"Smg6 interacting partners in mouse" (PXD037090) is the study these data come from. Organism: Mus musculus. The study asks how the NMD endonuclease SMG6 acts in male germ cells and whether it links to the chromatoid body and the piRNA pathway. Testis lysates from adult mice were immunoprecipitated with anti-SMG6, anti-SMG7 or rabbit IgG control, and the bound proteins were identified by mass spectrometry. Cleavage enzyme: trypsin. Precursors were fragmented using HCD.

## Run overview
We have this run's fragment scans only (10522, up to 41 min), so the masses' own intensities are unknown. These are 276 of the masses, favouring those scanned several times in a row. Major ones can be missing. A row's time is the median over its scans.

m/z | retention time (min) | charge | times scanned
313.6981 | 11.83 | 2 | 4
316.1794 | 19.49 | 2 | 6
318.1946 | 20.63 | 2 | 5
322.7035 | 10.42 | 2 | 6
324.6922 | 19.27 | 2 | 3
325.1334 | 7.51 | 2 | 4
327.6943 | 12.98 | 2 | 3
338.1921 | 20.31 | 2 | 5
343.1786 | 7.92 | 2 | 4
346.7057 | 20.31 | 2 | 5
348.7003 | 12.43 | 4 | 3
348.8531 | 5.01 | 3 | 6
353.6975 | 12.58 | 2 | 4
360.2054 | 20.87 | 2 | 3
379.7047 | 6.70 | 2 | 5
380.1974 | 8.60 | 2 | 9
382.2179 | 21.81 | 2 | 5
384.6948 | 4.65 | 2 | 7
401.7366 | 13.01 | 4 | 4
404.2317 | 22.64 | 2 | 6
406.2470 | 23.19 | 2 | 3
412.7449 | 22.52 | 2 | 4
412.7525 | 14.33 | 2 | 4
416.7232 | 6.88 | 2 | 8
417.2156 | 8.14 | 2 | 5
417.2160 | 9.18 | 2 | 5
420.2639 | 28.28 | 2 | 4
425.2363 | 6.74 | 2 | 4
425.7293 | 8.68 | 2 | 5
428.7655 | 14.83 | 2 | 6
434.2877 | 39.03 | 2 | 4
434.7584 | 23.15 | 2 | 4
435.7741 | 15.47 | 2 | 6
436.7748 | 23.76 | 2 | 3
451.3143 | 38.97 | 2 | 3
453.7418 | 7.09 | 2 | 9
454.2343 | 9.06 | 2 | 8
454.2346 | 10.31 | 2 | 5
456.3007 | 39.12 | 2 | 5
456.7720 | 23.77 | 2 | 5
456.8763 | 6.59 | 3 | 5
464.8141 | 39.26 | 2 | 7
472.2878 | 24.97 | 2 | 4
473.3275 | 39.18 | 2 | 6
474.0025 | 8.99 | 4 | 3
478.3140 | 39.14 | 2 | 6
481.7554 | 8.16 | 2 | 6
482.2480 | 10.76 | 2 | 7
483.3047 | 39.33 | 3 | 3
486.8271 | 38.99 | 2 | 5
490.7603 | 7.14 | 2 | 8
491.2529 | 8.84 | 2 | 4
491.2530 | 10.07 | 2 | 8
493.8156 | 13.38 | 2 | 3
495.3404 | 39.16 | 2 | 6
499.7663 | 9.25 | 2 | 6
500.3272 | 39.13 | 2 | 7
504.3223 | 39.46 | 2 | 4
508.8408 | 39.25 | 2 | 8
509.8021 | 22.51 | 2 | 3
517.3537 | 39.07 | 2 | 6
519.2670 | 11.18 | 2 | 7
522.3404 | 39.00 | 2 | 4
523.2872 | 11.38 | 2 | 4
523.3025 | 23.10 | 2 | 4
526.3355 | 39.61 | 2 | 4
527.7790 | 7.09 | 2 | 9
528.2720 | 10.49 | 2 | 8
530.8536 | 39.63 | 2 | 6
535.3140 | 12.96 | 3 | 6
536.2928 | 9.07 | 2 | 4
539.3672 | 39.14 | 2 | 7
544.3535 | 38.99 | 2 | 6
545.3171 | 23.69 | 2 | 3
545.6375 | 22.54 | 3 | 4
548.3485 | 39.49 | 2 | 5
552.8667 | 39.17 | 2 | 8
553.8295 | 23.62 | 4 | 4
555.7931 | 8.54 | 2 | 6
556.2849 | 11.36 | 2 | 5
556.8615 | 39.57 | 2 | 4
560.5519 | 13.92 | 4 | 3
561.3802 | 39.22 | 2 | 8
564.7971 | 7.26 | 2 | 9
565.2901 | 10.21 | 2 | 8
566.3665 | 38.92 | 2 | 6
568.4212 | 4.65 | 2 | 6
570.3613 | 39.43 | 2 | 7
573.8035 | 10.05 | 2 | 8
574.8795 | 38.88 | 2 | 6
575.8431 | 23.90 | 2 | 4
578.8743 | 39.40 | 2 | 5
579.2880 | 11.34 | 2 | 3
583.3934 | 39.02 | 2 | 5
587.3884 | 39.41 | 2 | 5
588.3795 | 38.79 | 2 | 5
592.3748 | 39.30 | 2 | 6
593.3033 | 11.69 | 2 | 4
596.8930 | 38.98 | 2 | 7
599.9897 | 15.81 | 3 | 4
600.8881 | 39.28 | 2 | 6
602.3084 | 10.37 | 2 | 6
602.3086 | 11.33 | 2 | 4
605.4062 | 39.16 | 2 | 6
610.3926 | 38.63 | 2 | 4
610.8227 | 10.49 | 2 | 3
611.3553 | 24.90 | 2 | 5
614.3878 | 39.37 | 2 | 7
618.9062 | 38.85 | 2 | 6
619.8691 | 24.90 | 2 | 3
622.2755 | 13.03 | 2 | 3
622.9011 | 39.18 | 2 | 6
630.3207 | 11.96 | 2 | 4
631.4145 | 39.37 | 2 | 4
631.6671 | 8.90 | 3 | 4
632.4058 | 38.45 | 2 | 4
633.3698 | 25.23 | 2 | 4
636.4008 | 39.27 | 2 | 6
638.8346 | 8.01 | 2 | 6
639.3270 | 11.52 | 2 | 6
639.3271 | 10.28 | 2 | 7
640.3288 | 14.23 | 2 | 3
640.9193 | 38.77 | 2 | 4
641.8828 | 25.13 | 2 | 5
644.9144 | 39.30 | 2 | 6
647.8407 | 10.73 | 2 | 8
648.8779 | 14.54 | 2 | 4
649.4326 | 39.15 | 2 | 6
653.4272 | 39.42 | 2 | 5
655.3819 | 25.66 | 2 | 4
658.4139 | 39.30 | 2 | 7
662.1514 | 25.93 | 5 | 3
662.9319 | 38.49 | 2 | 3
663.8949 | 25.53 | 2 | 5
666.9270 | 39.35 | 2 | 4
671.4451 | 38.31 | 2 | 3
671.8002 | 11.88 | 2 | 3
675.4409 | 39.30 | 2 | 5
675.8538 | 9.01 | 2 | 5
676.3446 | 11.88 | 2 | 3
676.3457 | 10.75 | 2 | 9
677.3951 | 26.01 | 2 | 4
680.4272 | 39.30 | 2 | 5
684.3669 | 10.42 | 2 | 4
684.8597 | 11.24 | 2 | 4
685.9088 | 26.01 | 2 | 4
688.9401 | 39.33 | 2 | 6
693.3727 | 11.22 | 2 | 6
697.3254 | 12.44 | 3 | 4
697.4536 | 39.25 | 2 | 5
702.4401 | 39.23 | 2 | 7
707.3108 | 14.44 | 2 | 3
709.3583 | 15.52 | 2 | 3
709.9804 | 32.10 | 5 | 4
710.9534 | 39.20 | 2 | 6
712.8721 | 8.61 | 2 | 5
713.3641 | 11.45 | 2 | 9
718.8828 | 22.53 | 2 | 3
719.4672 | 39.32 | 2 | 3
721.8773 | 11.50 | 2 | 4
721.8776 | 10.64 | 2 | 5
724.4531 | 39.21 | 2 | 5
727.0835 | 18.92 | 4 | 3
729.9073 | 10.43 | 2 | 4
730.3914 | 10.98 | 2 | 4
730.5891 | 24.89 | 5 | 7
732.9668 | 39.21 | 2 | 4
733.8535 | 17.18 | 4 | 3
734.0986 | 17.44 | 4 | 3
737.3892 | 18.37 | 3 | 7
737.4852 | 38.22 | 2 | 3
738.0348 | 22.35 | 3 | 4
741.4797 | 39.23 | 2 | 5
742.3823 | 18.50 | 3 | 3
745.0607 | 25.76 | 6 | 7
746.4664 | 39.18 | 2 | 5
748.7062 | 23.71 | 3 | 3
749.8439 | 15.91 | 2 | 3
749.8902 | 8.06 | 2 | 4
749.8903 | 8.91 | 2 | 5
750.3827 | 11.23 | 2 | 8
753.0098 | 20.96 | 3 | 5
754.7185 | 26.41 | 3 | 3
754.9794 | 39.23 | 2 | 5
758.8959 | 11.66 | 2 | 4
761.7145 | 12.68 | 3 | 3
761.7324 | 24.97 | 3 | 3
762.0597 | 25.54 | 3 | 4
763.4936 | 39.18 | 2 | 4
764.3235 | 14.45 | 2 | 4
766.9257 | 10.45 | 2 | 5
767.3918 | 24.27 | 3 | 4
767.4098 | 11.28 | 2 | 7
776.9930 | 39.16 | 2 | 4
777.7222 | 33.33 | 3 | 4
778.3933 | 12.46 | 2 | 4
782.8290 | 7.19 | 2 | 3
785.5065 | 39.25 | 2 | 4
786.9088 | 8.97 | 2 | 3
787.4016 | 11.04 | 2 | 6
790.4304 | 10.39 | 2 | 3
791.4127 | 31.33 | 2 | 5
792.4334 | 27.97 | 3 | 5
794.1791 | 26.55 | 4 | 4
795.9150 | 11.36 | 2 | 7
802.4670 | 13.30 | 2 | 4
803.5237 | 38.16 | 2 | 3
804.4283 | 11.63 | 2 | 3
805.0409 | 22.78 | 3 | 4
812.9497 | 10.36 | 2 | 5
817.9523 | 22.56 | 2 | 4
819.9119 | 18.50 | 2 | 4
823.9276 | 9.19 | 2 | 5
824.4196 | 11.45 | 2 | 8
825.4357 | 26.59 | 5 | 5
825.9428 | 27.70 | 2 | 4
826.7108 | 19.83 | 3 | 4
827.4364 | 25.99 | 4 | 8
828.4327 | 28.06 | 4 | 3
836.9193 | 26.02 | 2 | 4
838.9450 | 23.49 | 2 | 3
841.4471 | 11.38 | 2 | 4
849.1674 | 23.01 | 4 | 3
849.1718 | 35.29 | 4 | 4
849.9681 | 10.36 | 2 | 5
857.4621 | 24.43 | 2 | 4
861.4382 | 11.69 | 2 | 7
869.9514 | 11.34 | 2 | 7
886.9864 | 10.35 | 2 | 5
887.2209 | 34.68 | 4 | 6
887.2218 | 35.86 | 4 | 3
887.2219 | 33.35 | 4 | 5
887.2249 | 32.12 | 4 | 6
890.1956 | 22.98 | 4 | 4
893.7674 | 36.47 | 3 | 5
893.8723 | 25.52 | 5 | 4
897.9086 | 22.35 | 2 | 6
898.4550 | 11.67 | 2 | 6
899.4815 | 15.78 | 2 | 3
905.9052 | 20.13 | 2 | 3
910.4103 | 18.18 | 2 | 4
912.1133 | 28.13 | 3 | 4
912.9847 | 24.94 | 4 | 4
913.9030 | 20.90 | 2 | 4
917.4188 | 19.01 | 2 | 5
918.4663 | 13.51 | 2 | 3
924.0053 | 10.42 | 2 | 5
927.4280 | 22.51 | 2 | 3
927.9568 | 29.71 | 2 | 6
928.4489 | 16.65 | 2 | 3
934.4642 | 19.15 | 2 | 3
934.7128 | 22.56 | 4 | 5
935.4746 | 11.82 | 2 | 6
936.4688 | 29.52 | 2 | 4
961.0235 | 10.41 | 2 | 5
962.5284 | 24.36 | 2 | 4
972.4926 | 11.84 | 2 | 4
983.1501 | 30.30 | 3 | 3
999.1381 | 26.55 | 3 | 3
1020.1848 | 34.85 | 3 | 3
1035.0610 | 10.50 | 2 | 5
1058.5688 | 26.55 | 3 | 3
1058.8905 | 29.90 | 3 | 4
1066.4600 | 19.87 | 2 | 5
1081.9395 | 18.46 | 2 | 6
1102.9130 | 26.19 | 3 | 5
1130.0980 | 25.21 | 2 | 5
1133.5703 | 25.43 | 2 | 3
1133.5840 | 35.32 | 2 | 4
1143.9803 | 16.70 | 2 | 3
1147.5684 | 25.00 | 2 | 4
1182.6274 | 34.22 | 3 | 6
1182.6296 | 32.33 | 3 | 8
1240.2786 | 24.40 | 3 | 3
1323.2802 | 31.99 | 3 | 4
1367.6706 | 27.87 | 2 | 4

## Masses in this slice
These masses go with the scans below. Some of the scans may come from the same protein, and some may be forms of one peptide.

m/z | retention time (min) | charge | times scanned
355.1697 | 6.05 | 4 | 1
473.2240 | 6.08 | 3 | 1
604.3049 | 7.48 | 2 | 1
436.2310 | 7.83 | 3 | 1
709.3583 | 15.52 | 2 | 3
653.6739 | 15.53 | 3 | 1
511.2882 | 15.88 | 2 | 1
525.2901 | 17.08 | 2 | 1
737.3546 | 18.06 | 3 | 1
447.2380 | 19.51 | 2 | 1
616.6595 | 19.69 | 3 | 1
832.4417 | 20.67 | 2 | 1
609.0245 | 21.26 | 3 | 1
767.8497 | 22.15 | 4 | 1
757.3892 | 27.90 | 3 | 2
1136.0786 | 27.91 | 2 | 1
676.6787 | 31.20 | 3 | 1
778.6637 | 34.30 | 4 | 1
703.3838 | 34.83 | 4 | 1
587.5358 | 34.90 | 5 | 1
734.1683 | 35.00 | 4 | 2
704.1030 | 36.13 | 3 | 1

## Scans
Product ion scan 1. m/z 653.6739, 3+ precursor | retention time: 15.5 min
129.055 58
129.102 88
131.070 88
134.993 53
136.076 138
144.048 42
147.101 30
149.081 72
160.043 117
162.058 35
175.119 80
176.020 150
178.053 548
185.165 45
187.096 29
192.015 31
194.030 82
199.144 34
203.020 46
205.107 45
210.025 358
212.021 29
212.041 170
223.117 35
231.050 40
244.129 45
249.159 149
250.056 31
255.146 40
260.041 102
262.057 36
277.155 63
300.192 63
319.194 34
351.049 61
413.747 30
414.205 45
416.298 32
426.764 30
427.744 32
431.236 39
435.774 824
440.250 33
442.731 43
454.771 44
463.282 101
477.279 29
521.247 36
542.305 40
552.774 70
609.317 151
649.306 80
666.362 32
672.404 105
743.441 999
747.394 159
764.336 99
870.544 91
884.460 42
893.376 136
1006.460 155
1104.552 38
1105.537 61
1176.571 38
Peaks accounted for: 175.119: y1, 319.194: b5-H2O^2+, 414.205: b3, 427.744: b7^2+, 477.279: b8^2+, 521.247: y4, 542.305: b4, 649.306: y5, 764.336: y6, 893.376: y7, 1006.460: y8, 1105.537: y9, 1176.571: y10
Candidates:
1) RQEKIQAVLEDQSQMR - 90%

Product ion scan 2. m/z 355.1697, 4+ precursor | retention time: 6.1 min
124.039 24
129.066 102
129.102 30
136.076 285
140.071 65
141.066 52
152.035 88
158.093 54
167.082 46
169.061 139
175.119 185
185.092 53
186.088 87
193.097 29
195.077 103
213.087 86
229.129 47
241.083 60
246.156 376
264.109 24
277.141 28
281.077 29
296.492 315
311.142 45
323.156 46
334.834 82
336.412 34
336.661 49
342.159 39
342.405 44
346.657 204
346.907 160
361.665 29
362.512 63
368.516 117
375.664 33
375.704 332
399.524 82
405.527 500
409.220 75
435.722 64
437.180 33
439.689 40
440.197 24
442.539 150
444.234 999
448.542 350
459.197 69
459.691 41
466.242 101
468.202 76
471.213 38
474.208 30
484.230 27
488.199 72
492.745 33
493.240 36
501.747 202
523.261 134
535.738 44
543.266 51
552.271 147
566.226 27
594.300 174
Peaks accounted for: 129.066: internal AG, 136.076: imm(Y), 158.093: a2, 169.061: b2-NH3, 175.119: y1, 186.088: b2, 229.129: y2-NH3, 246.156: y2, 296.492: y8^3+, 334.834: y9^3+, 368.516: y10^3+, 375.704: y7^2+, 409.220: y3, 435.722: y8-NH3^2+, 439.689: b8-NH3^2+, 444.234: y8^2+, 466.242: y4, 468.202: b9-NH3^2+, 492.745: y9-H2O^2+, 501.747: y9^2+, 523.261: y5, 543.266: y10-H2O^2+, 552.271: y10^2+, 594.300: y6
Candidates:
1) GQETDHRAGGYAR - 99%

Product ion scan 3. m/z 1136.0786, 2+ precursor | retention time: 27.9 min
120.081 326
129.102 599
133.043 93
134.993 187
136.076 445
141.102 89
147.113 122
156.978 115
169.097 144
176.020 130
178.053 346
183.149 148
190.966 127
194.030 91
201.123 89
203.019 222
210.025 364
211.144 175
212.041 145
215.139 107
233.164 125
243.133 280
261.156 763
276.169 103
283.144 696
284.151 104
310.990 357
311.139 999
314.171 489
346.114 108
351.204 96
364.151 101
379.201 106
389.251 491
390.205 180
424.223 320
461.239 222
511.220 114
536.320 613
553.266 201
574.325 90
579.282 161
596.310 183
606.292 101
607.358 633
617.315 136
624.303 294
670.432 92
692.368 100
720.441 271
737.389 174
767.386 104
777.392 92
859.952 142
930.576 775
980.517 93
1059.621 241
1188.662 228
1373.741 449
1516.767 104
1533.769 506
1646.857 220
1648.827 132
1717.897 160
Peaks accounted for: 120.081: imm(F), 129.102: y1-H2O, 133.043: imm(C(cam)), 136.076: imm(Y), 147.113: y1, 183.149: internal PL-CO, 211.144: internal PL, 215.139: internal LE-CO, 243.133: internal LE, 261.156: y3, 276.169: internal FK, 283.144: a2, 311.139: b2, 314.171: internal LEA, 389.251: y4, 390.205: internal FLE, 424.223: b3, 461.239: internal FLEA, 536.320: y5, 553.266: b4, 596.310: a5, 606.292: b5-H2O, 607.358: y6, 624.303: b5, 670.432: internal PLLAFK, 720.441: y7, 737.389: b6, 767.386: y14^2+, 930.576: y9, 980.517: y18^2+, 1059.621: y10, 1188.662: y11, 1373.741: y13, 1533.769: y14, 1646.857: y15, 1717.897: y16
Candidates:
1) YFLEALC(cam)GQEEPLLAFKGGK selected as M+1 - 99%

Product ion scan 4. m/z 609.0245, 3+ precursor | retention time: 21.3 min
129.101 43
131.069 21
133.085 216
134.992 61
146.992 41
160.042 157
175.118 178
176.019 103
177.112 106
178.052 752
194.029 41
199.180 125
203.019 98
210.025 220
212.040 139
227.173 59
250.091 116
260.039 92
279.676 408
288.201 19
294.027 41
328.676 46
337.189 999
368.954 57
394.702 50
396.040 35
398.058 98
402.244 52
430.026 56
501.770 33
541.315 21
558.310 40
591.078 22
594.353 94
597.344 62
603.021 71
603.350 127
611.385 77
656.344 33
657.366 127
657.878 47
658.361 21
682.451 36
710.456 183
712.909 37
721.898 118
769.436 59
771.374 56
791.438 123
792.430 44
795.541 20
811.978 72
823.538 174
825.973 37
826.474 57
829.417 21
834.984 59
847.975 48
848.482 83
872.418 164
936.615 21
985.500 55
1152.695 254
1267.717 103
Peaks accounted for: 175.118: y1, 199.180: a2, 227.173: b2, 279.676: y4^2+, 288.201: y2, 328.676: y5-NH3^2+, 337.189: y5^2+, 394.702: y6^2+, 402.244: y3, 501.770: y8^2+, 541.315: y4-NH3, 558.310: y9^2+, 594.353: b5-NH3, 603.021: precursor-H2O^3+, 603.350: precursor-NH3^3+, 611.385: b5, 656.344: y5-NH3, 710.456: b6, 721.898: y12^2+, 769.436: b13^2+, 771.374: y6-NH3, 791.438: y13-NH3^2+, 795.541: a7, 823.538: b7, 825.973: b14^2+, 826.474: b14^2+ M+1, 847.975: y14-NH3^2+, 848.482: y14-NH3^2+ M+1, 872.418: y7-NH3, 936.615: b8, 985.500: y8-NH3, 1152.695: b10, 1267.717: b11
Candidates:
1) LLREVVLLTDDRNLR - 99%

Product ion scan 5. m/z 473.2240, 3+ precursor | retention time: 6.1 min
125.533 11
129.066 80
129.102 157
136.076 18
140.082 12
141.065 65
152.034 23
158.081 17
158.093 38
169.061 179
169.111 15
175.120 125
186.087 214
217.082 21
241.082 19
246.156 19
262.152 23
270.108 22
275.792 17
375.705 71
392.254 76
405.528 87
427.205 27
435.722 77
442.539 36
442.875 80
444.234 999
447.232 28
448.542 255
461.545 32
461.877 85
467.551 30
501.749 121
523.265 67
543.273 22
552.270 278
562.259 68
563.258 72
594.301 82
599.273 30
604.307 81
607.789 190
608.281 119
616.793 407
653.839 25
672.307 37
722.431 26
Same neutral mass as scan 2, at another charge and at about the same time. The peaks in common include that scan's y1, y2, y5, y6, y7^2+, y8^2+, y9^2+ and y10^2+.
Peaks accounted for: 129.066: internal AG, 136.076: imm(Y), 158.093: a2, 169.061: b2-NH3, 175.120: y1, 186.087: b2, 217.082: internal TD, 246.156: y2, 375.705: y7^2+, 435.722: y8-NH3^2+, 444.234: y8^2+, 467.551: precursor-NH3^3+, 501.749: y9^2+, 523.265: y5, 552.270: y10^2+, 594.301: y6, 607.789: y11-H2O^2+, 608.281: y11-NH3^2+, 616.793: y11^2+, 672.307: y12-NH3^2+
Candidates:
1) GQETDHRAGGYAR - 99%

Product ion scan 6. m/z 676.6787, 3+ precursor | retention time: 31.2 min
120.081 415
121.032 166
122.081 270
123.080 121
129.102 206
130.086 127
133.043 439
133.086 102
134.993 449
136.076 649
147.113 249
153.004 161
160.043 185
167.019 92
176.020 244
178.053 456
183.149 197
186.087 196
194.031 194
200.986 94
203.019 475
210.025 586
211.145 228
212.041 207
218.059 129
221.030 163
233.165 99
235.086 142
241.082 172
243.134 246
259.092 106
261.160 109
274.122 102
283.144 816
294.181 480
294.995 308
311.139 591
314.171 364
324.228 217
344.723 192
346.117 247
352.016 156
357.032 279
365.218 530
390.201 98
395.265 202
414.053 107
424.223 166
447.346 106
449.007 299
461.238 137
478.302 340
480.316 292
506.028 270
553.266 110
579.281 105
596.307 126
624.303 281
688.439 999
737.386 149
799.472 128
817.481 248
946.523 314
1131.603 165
Peaks accounted for: 120.081: imm(F), 129.102: y1-H2O, 130.086: y1-NH3, 133.043: imm(C(cam)), 136.076: imm(Y), 147.113: y1, 183.149: internal PL-CO, 186.087: internal GQ, 211.145: internal PL, 218.059: internal C(cam)G, 233.165: internal FL-CO, 241.082: internal EE-H2O, 243.134: internal LE, 259.092: internal EE, 261.160: internal FL, 274.122: internal LC(cam), 283.144: a2, 294.181: y2, 311.139: b2, 314.171: internal LEA, 324.228: internal PLL, 344.723: y6^2+, 346.117: internal C(cam)GQ, 365.218: y3, 390.201: internal FLE, 395.265: internal PLLA, 424.223: b3, 461.238: internal FLEA, 478.302: y4, 553.266: b4, 596.307: a5, 624.303: b5, 688.439: y6, 737.386: b6, 799.472: y7-H2O, 817.481: y7, 946.523: y8, 1131.603: y10
Candidates:
1) YFLEALC(cam)GQEEPLLAFK - 99%

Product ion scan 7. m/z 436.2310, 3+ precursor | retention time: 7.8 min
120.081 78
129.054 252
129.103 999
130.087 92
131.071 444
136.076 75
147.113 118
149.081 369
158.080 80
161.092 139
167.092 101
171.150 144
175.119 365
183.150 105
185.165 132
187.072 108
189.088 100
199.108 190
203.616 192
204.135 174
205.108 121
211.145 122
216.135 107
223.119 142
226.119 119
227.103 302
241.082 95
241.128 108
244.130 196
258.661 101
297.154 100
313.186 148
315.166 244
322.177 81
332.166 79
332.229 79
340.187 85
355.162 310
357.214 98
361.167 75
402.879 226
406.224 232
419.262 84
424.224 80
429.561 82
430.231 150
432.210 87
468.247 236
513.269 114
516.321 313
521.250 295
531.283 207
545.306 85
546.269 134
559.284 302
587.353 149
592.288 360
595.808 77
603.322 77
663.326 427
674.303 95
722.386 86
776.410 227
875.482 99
Peaks accounted for: 161.092: a2, 175.119: y1, 189.088: b2, 203.616: y3^2+, 332.166: y6^2+, 406.224: y3, 430.231: precursor-H2O^3+, 432.210: b4, 513.269: b5-H2O, 521.250: y4, 531.283: b5, 592.288: y5, 603.322: y11^2+, 663.326: y6, 776.410: y7, 875.482: y8
Candidates:
1) TSDKVIAADCKR - 99%

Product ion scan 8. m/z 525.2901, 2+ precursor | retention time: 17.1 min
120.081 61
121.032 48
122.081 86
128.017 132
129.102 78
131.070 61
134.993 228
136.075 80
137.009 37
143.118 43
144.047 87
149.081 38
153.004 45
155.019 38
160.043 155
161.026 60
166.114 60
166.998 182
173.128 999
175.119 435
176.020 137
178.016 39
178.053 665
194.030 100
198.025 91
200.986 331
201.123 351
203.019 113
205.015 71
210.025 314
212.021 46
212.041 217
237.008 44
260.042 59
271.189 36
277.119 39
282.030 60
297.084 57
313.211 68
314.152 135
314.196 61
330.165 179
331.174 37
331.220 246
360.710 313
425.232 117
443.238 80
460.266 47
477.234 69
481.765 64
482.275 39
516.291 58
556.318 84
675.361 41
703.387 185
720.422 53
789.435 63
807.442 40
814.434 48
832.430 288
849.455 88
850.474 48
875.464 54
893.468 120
Peaks accounted for: 120.081: imm(F), 173.128: a2, 175.119: y1, 201.123: b2, 277.119: internal EF, 313.211: y2-H2O, 314.196: y2-NH3, 330.165: b3, 331.220: y2, 360.710: y5^2+, 425.232: y6^2+, 443.238: y3-NH3, 460.266: y3, 477.234: b4, 556.318: y4-NH3, 703.387: y5-NH3, 832.430: y6-NH3, 849.455: y6, 875.464: b7
Candidates:
1) SIEFLERR - 99%

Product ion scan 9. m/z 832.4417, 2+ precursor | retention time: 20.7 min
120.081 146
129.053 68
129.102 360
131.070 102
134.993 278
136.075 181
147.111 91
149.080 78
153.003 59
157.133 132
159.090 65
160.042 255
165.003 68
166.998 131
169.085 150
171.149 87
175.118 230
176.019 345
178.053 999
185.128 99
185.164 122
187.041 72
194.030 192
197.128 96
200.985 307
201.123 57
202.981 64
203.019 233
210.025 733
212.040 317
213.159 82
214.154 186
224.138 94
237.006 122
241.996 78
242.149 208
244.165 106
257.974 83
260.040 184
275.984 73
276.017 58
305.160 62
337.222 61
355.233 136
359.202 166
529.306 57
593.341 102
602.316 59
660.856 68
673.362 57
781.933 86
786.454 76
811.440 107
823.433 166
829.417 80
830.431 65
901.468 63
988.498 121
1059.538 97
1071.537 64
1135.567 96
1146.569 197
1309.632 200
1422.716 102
Peaks accounted for: 120.081: imm(F), 157.133: a2, 175.118: y1, 185.128: b2, 305.160: y2-NH3, 529.306: b5, 593.341: y5, 823.433: precursor-H2O^2+, 829.417: b8, 1071.537: b10, 1135.567: y10
Candidates:
1) ALTSRGNELESIAFR - 90%

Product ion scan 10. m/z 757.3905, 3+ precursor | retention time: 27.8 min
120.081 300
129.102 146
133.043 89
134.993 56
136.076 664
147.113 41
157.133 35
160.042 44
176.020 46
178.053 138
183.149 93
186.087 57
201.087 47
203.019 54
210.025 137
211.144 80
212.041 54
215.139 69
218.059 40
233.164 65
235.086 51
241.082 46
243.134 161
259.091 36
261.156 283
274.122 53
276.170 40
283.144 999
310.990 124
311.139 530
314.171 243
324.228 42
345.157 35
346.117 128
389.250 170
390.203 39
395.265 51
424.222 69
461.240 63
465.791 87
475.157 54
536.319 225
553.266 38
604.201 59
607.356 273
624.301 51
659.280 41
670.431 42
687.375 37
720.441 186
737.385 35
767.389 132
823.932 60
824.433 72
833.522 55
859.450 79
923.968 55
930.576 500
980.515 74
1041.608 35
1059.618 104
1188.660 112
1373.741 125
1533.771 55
Relative to scan 6, the neutral mass is about 242.14 Da heavier. The peaks in common include scan 6's b2, b3, b4, b5, b6 and y1. Moved by the same mass, divided by the ion's charge: scan 6's y2 to 536.319 (y5 here), y3 to 607.356 (y6 here), y4 to 720.441 (y7 here), y6 to 930.576 (y9 here), y6^2+ to 465.791 (y9^2+ here).
Peaks accounted for: 120.081: imm(F), 129.102: y1-H2O, 133.043: imm(C(cam)), 136.076: imm(Y), 147.113: y1, 183.149: internal PL-CO, 186.087: internal GQ, 201.087: internal EA, 211.144: internal PL, 215.139: internal LE-CO, 218.059: internal C(cam)G, 241.082: internal EE-H2O, 243.134: internal LE, 259.091: internal EE, 261.156: y3, 274.122: internal LC(cam), 276.170: internal FK, 283.144: a2, 311.139: b2, 314.171: internal LEA, 324.228: internal PLL, 345.157: internal ALC(cam), 346.117: internal C(cam)GQ, 389.250: y4, 390.203: internal FLE, 395.265: internal PLLA, 424.222: b3, 461.240: internal FLEA, 465.791: y9^2+, 475.157: internal C(cam)GQE, 536.319: y5, 553.266: b4, 607.356: y6, 624.301: b5, 670.431: internal PLLAFK, 687.375: y13^2+, 720.441: y7, 737.385: b6, 767.389: y14^2+, 823.932: y15^2+, 824.433: y15^2+ M+1, 833.522: y8, 859.450: y16^2+, 923.968: y17^2+, 930.576: y9, 980.515: y18^2+, 1041.608: y10-H2O, 1059.618: y10, 1188.660: y11, 1373.741: y13, 1533.771: y14
Candidates:
1) YFLEALC(cam)GQEEPLLAFKGGK - 99%

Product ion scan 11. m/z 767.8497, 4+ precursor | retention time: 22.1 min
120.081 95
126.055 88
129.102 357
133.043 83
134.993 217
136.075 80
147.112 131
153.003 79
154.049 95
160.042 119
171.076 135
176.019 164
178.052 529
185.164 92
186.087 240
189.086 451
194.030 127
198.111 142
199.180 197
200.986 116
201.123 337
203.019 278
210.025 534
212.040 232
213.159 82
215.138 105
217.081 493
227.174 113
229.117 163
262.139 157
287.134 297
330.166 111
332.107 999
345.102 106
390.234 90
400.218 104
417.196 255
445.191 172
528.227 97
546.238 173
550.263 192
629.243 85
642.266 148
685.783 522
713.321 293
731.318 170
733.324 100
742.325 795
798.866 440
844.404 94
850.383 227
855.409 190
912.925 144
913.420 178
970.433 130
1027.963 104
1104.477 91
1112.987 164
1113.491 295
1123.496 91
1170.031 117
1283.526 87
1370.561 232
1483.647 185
Peaks accounted for: 129.102: y1-H2O, 133.043: imm(C(cam)), 136.075: imm(Y), 147.112: y1, 186.087: internal GQ, 189.086: a2, 199.180: internal LI-CO, 201.123: internal LS, 215.138: internal IT, 217.081: b2, 227.174: internal LI, 229.117: internal DI, 262.139: y2, 287.134: internal TGQ, 330.166: internal DIT, 332.107: b3, 345.102: internal NDD, 390.234: y3, 400.218: internal ITGQ, 417.196: a4, 445.191: b4, 528.227: b5-H2O, 546.238: b5, 550.263: y4, 642.266: y9^2+, 685.783: y10^2+, 713.321: y5, 731.318: b7, 733.324: y11-H2O^2+, 742.325: y11^2+, 798.866: y12^2+, 844.404: b8, 850.383: y6, 855.409: y13^2+, 912.925: y14^2+, 913.420: y14^2+ M+1, 970.433: y15^2+, 1104.477: y18-NH3^2+, 1112.987: y18^2+, 1113.491: y18^2+ M+1, 1123.496: y8, 1283.526: y9, 1370.561: y10, 1483.647: y11
Candidates:
1) SEDITGQLGNNDDLILSC(cam)C(cam)LHYC(cam)KDK - 99%

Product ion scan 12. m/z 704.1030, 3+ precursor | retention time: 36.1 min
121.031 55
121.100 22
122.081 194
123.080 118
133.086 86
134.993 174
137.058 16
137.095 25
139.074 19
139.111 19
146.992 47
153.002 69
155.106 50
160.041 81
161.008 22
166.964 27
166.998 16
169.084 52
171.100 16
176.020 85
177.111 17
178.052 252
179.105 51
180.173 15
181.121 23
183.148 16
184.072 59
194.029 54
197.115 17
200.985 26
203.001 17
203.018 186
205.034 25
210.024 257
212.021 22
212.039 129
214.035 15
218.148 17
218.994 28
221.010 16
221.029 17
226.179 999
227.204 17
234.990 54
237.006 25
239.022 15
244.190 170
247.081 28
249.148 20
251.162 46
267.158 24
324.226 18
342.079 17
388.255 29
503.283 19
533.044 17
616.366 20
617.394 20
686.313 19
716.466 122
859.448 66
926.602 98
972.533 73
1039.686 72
Peaks accounted for: 218.148: y2, 388.255: y4, 503.283: y5, 616.366: y6, 617.394: b5, 716.466: b6, 859.448: y8, 926.602: b8, 972.533: y9, 1039.686: b9
Candidates:
1) KYILVVPLIVINELDGLAK - 90%

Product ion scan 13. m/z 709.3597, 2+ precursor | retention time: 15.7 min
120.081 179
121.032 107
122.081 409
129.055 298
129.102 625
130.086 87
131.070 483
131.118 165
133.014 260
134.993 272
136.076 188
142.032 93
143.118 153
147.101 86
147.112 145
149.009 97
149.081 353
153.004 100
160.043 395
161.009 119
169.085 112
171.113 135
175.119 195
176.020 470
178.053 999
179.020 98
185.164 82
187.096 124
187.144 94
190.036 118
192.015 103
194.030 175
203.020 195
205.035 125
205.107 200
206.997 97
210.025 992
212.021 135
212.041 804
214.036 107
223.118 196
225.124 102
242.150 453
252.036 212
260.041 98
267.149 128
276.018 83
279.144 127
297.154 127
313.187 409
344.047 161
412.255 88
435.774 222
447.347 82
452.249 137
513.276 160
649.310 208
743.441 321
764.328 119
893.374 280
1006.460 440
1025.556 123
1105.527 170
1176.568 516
Relative to scan 1, this peptide measures about 541.30 Da lighter. The peaks in common include scan 1's y1, y5, y6, y7, y8, y9 and y10.
Peaks accounted for: 175.119: y1, 225.124: b2-NH3, 242.150: b2, 313.187: b3, 412.255: b4, 649.310: y5, 764.328: y6, 893.374: y7, 1006.460: y8, 1105.527: y9, 1176.568: y10
Candidates:
1) IQAVLEDQSQMR - 99%

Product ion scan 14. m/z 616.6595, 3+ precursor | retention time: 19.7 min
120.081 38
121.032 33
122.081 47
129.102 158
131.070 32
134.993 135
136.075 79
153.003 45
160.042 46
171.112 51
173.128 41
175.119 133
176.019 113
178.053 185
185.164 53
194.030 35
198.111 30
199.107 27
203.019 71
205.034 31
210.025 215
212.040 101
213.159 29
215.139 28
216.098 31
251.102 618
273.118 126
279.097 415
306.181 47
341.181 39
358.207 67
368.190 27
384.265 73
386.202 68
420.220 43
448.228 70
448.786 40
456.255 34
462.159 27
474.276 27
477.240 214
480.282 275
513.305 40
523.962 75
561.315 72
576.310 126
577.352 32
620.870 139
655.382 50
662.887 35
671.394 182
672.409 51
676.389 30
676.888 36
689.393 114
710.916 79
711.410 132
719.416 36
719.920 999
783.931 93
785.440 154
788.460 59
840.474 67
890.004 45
Peaks accounted for: 136.075: imm(Y), 171.112: internal PT-CO, 175.119: y1, 199.107: internal PT, 251.102: a2, 279.097: b2, 384.265: y6^2+, 448.786: y7^2+, 480.282: y12^3+, 513.305: y8^2+, 523.962: y13^3+, 577.352: y9^2+, 620.870: y10^2+, 662.887: y11-NH3^2+, 671.394: y11^2+, 710.916: y12-H2O^2+, 711.410: y12-NH3^2+, 719.920: y12^2+, 785.440: y13^2+
Candidates:
1) DYMPTSKEEPIRLLR - 99%

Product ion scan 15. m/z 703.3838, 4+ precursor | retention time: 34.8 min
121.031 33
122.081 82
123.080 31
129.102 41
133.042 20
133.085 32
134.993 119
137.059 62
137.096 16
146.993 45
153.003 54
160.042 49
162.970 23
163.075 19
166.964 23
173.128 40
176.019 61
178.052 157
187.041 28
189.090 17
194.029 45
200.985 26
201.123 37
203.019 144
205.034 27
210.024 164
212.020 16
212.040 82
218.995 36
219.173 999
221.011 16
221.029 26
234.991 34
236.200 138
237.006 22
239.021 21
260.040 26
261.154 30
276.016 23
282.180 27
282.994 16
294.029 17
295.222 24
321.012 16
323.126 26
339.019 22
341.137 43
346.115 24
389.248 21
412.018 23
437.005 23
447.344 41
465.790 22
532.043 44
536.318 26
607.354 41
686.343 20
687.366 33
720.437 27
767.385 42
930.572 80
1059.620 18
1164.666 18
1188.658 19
Against scan 10, the neutral mass is about 540.36 Da heavier. Shared peaks include scan 10's y6, y7, y9, y9^2+, y10, y11, y13^2+ and y14^2+. Shifted by that mass: that scan's b5 to 1164.666 (b10 here).
Peaks accounted for: 129.102: y1-H2O, 133.042: imm(C(cam)), 173.128: a2, 201.123: b2, 261.154: y3, 282.180: b3-H2O, 389.248: y4, 465.790: y9^2+, 536.318: y5, 607.354: y6, 687.366: y13^2+, 720.437: y7, 767.385: y14^2+, 930.572: y9, 1059.620: y10, 1164.666: b10, 1188.658: y11
Candidates:
1) VTVLKYFLEALC(cam)GQEEPLLAFKGGK - 90%

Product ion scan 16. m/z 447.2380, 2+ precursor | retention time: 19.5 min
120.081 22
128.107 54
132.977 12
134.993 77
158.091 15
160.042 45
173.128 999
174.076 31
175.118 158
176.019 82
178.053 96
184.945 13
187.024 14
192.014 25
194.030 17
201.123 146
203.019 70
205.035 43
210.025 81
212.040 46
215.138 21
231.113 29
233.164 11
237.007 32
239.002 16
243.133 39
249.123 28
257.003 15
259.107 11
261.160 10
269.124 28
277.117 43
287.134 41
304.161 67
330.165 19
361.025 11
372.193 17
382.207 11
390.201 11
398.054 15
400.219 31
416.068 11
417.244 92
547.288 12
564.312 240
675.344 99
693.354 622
Relative to scan 8, this peptide measures about 156.10 Da lighter. Shared peaks include scan 8's b2, b3 and y1. Moved by the same mass: that scan's y3 to 304.161 (y2 here), y6 to 693.354 (y5 here).
Peaks accounted for: 120.081: imm(F), 158.091: y1-NH3, 173.128: a2, 175.118: y1, 201.123: b2, 215.138: internal IE-CO, 233.164: internal FL-CO, 243.133: internal IE, 249.123: internal EF-CO, 259.107: internal EF-H2O, 261.160: internal FL, 277.117: internal EF, 287.134: y2-NH3, 304.161: y2, 330.165: b3, 372.193: internal IEF-H2O, 390.201: internal IEF, 400.219: y3-NH3, 417.244: y3, 547.288: y4-NH3, 564.312: y4, 675.344: y5-H2O, 693.354: y5
Candidates:
1) SIEFLER - 99%

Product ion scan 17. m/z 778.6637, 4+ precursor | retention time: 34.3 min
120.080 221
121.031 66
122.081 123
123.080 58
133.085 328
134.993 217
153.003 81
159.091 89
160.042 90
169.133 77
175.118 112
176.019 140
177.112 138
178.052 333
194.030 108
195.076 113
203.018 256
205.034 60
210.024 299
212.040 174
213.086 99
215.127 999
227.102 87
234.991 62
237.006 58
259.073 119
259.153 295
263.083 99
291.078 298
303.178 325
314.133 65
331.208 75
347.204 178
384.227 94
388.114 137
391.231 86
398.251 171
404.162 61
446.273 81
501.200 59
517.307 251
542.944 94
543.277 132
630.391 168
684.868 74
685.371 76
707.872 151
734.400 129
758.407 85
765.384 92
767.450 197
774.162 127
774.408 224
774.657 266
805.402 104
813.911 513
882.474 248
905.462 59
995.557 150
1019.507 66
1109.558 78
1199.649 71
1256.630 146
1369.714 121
Peaks accounted for: 120.080: imm(F), 175.118: y1, 213.086: internal PD, 215.127: y4-NH3^2+, 259.073: b2-NH3, 314.133: internal PDT, 384.227: y7^2+, 388.114: b3-NH3, 446.273: y4, 501.200: b4-NH3, 517.307: y5, 542.944: y15^3+, 543.277: y15^3+ M+1, 630.391: y6, 684.868: b11-H2O^2+, 685.371: b11-H2O^2+ M+1, 707.872: y13^2+, 734.400: b12-H2O^2+, 765.384: y14^2+, 767.450: y7, 774.162: precursor-H2O^4+, 774.408: precursor-NH3^4+, 774.657: precursor-NH3^4+ M+1, 805.402: y15-NH3^2+, 813.911: y15^2+, 882.474: y8, 995.557: y9, 1109.558: b9-NH3, 1199.649: y11, 1256.630: b10-NH3, 1369.714: b11-NH3
Candidates:
1) QM(ox)ELEIRPLFLVPDTNGFIDHLASLAR - 90%

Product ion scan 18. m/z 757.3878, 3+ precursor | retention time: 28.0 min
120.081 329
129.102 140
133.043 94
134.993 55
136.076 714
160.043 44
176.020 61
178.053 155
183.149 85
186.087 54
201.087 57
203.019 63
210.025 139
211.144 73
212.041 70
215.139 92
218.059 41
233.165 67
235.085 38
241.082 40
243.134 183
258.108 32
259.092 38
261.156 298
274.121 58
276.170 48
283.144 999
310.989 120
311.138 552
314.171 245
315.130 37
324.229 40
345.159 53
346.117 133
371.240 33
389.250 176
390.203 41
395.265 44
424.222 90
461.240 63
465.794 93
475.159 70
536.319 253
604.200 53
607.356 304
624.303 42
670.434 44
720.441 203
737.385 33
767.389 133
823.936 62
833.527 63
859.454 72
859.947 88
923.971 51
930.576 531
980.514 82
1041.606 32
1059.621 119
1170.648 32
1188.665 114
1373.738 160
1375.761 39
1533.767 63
Same precursor as scan 10 and at about the same time. Shared peaks include scan 10's y11, y13, y14, y14^2+, y15^2+, y16^2+, y17^2+ and y18^2+.
Peaks accounted for: 120.081: imm(F), 129.102: y1-H2O, 133.043: imm(C(cam)), 136.076: imm(Y), 183.149: internal PL-CO, 186.087: internal GQ, 201.087: internal EA, 211.144: internal PL, 215.139: internal LE-CO, 218.059: internal C(cam)G, 241.082: internal EE-H2O, 243.134: internal LE, 258.108: internal QE, 259.092: internal EE, 261.156: y3, 274.121: internal LC(cam), 276.170: internal FK, 283.144: a2, 311.138: b2, 314.171: internal LEA, 315.130: internal GQE, 324.229: internal PLL, 345.159: internal ALC(cam), 346.117: internal C(cam)GQ, 371.240: y4-H2O, 389.250: y4, 390.203: internal FLE, 395.265: internal PLLA, 424.222: b3, 461.240: internal FLEA, 465.794: y9^2+, 475.159: internal C(cam)GQE, 536.319: y5, 607.356: y6, 624.303: b5, 720.441: y7, 737.385: b6, 767.389: y14^2+, 823.936: y15^2+, 833.527: y8, 859.454: y16^2+, 923.971: y17^2+, 930.576: y9, 980.514: y18^2+, 1041.606: y10-H2O, 1059.621: y10, 1170.648: y11-H2O, 1188.665: y11, 1373.738: y13, 1533.767: y14
Candidates:
1) YFLEALC(cam)GQEEPLLAFKGGK - 99%

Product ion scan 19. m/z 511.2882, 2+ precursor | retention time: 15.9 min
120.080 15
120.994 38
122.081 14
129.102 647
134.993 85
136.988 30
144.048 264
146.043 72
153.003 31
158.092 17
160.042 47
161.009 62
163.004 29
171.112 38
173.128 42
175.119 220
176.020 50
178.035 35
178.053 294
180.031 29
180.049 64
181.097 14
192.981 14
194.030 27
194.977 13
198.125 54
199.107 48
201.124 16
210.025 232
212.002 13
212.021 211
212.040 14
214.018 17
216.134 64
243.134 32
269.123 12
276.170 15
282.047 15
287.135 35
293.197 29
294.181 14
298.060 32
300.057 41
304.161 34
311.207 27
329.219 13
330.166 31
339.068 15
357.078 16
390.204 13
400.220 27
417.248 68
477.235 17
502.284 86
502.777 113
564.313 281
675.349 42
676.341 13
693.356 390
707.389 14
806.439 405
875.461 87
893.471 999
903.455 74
Relative to scan 16, the neutral mass is about 128.10 Da heavier. Recurring here: scan 16's y1, y2, y3, y4 and y5. Moved by the same mass: that scan's b2 to 329.219 (b3 here).
Peaks accounted for: 120.080: imm(F), 158.092: y1-NH3, 173.128: internal SI-CO, 175.119: y1, 198.125: b2-H2O, 199.107: b2-NH3, 201.124: internal SI, 216.134: b2, 243.134: internal IE, 287.135: y2-NH3, 304.161: y2, 311.207: b3-H2O, 329.219: b3, 330.166: internal SIE, 390.204: internal IEF, 400.220: y3-NH3, 417.248: y3, 477.235: internal SIEF, 502.284: precursor-H2O^2+, 502.777: precursor-NH3^2+, 564.313: y4, 675.349: y5-H2O, 693.356: y5, 806.439: y6, 875.461: y7-H2O, 893.471: y7
Candidates:
1) KSIEFLER - 99%

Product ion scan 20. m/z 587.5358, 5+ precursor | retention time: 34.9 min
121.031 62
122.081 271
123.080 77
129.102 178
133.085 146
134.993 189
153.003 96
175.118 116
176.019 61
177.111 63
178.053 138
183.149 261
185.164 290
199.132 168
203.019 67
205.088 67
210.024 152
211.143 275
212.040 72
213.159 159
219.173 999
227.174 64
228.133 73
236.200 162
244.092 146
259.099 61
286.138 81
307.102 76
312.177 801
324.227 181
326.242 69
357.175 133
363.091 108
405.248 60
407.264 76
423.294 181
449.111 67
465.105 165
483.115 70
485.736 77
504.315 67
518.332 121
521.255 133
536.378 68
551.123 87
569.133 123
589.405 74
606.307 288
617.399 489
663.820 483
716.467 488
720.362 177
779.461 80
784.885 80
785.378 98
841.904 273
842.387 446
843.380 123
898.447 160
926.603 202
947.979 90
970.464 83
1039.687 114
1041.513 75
Compared with scan 12, the neutral mass is about 823.36 Da heavier. Shared peaks include scan 12's b5, b6, b8 and b9. Shifted by that mass: scan 12's y2 to 1041.513 (y9 here).
Peaks accounted for: 175.118: y1, 183.149: internal PL-CO, 185.164: internal LV-CO, 211.143: internal PL, 213.159: internal LV, 227.174: internal IL, 228.133: internal IN, 244.092: internal NE, 286.138: internal LDG, 312.177: y2, 324.227: internal PLI, 326.242: internal ILV, 357.175: internal INE, 405.248: b3, 407.264: b7^2+, 423.294: internal VPLI, 485.736: y8^2+, 518.332: b4, 521.255: y9^2+, 536.378: internal PLIVI, 589.405: a5, 606.307: y11^2+, 617.399: b5, 663.820: y12^2+, 716.467: b6, 720.362: y13^2+, 784.885: y14^2+, 841.904: y15^2+, 898.447: y16^2+, 926.603: b8, 947.979: y17^2+, 970.464: y8, 1039.687: b9, 1041.513: y9
Candidates:
1) KYILVVPLIVINELDGLAKGQETDHR - 99%

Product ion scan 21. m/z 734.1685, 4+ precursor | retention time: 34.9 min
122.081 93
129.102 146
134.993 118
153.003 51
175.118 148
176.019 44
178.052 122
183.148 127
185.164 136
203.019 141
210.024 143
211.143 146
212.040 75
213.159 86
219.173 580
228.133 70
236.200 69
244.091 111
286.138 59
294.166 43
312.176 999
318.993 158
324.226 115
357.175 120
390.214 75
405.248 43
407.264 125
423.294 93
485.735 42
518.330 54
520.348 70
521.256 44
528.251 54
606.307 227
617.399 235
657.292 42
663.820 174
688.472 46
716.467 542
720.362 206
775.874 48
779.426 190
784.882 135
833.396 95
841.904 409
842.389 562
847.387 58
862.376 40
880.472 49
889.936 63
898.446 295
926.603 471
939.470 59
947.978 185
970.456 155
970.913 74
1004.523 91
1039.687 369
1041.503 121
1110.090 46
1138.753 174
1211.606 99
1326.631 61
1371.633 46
The same neutral mass as scan 20, at another charge and at about the same time. The peaks in common include scan 20's y9^2+, y11^2+, y12^2+, y13^2+, y14^2+, y15^2+, y16^2+ and y17^2+.
Peaks accounted for: 175.118: y1, 183.148: internal PL-CO, 185.164: internal LV-CO, 211.143: internal PL, 213.159: internal LV, 228.133: internal IN, 244.091: internal NE, 286.138: internal LDG, 294.166: y2-H2O, 312.176: y2, 324.226: internal PLI, 357.175: internal INE, 405.248: b3, 407.264: b7^2+, 423.294: internal VPLI, 485.735: y8^2+, 518.330: b4, 520.348: b9^2+, 521.256: y9^2+, 528.251: y4, 606.307: y11^2+, 617.399: b5, 657.292: y5, 663.820: y12^2+, 688.472: a6, 716.467: b6, 720.362: y13^2+, 775.874: y14-H2O^2+, 784.882: y14^2+, 833.396: y15-NH3^2+, 841.904: y15^2+, 889.936: y16-NH3^2+, 898.446: y16^2+, 926.603: b8, 939.470: y17-NH3^2+, 947.978: y17^2+, 970.456: y8, 1004.523: y18^2+, 1039.687: b9, 1041.503: y9, 1138.753: b10, 1211.606: y11, 1326.631: y12
Candidates:
1) KYILVVPLIVINELDGLAKGQETDHR - 99%

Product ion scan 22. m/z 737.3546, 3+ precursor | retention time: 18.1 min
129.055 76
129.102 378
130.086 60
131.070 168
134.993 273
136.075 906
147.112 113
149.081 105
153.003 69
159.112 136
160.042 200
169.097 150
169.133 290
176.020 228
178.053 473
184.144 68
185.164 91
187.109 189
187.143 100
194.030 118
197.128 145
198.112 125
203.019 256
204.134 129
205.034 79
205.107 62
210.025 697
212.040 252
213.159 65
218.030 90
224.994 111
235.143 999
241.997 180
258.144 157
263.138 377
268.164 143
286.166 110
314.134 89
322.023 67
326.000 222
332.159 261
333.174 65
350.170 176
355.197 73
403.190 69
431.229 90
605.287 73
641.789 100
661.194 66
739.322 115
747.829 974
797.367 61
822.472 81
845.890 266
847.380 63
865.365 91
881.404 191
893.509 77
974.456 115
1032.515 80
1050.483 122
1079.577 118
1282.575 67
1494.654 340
Peaks accounted for: 129.102: y1-H2O, 130.086: y1-NH3, 136.075: imm(Y), 147.112: y1, 169.097: internal AP, 169.133: internal PV-CO, 187.109: y2-NH3, 197.128: internal PV, 204.134: y2, 235.143: a2, 258.144: internal KE, 263.138: b2, 268.164: internal VAP, 314.134: internal PDT, 332.159: b3-H2O, 333.174: y3, 350.170: b3, 355.197: internal SVAP, 431.229: b4-H2O, 605.287: y6, 641.789: y12^2+, 739.322: y14-NH3^2+, 747.829: y14^2+, 797.367: y15^2+, 845.890: y16^2+, 865.365: y8, 881.404: y17^2+, 974.456: y19^2+, 1050.483: y10, 1282.575: y12, 1494.654: y14
Candidates:
1) YVSVAPVPDTMGKEMGSQEGK - 99%

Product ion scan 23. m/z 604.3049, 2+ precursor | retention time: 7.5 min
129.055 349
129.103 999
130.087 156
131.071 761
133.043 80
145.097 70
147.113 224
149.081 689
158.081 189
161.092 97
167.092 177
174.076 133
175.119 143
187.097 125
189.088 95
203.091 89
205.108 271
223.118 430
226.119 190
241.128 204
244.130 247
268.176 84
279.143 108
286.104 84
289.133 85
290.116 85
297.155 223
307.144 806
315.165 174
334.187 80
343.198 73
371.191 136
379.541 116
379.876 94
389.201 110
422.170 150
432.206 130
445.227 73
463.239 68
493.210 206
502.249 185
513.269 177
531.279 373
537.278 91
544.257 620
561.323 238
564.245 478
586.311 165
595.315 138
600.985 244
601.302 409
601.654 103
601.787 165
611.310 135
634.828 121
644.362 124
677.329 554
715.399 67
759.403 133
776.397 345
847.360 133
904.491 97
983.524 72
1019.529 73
Against scan 7, the neutral mass is about 99.08 Da lighter. The peaks in common include scan 7's b2, b4 and b5. Shifted by that mass: scan 7's y3 to 307.144 (y2 here), y4 to 422.170 (y3 here), y5 to 493.210 (y4 here), y6 to 564.245 (y5 here), y7 to 677.329 (y6 here).
Peaks accounted for: 129.103: y1-H2O, 130.087: y1-NH3, 133.043: imm(C(cam)), 147.113: y1, 161.092: a2, 189.088: b2, 286.104: b3-H2O, 289.133: y2-H2O, 290.116: y2-NH3, 307.144: y2, 343.198: internal DKV, 371.191: internal IAAD, 422.170: y3, 432.206: b4, 493.210: y4, 513.269: b5-H2O, 531.279: b5, 564.245: y5, 644.362: b6, 677.329: y6, 715.399: b7, 776.397: y7, 904.491: y8
Candidates:
1) TSDKVIAADC(cam)K - 99%

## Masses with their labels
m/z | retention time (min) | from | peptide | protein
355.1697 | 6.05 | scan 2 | GQETDHRAGGYAR | Smg6
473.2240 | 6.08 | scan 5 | GQETDHRAGGYAR | Smg6
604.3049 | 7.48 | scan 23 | TSDKVIAADC(cam)K | Smg6
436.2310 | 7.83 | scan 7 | TSDKVIAADCKR | Smg6
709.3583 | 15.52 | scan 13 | IQAVLEDQSQMR | Smg6
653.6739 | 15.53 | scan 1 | RQEKIQAVLEDQSQMR | Smg6
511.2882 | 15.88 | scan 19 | KSIEFLER | Smg6
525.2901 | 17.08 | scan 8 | SIEFLERR | Smg6
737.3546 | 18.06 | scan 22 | YVSVAPVPDTMGKEMGSQEGK | Smg6
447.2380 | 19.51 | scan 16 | SIEFLER | Smg6
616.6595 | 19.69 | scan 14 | DYMPTSKEEPIRLLR | Smg6
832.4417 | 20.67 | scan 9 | ALTSRGNELESIAFR | Smg6
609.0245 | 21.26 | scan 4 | LLREVVLLTDDRNLR | Smg6
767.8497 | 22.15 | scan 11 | SEDITGQLGNNDDLILSC(cam)C(cam)LHYC(cam)KDK | Smg6
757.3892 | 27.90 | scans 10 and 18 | YFLEALC(cam)GQEEPLLAFKGGK | Smg6
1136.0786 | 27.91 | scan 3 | YFLEALC(cam)GQEEPLLAFKGGK selected as M+1 | Smg6
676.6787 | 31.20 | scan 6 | YFLEALC(cam)GQEEPLLAFK | Smg6
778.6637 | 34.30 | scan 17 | QM(ox)ELEIRPLFLVPDTNGFIDHLASLAR | Smg6
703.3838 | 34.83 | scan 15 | VTVLKYFLEALC(cam)GQEEPLLAFKGGK | Smg6
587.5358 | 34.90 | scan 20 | KYILVVPLIVINELDGLAKGQETDHR | Smg6
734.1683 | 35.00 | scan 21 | KYILVVPLIVINELDGLAKGQETDHR | Smg6
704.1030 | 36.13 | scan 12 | KYILVVPLIVINELDGLAK | Smg6

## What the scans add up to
- Scans 1, 2, 3, 4, 5, 6, 7, 8, 9, 10, 11, 12, 13, 14, 15, 16, 17, 18, 19, 20, 21, 22 and 23: 19 peptides of Telomerase-binding protein EST1A (Smg6, P61406). These scans cover residues 1115-1172, 1221-1263, 1269-1300, 1308-1316, 1326-1366 and 1369-1395 of its 1418 residues.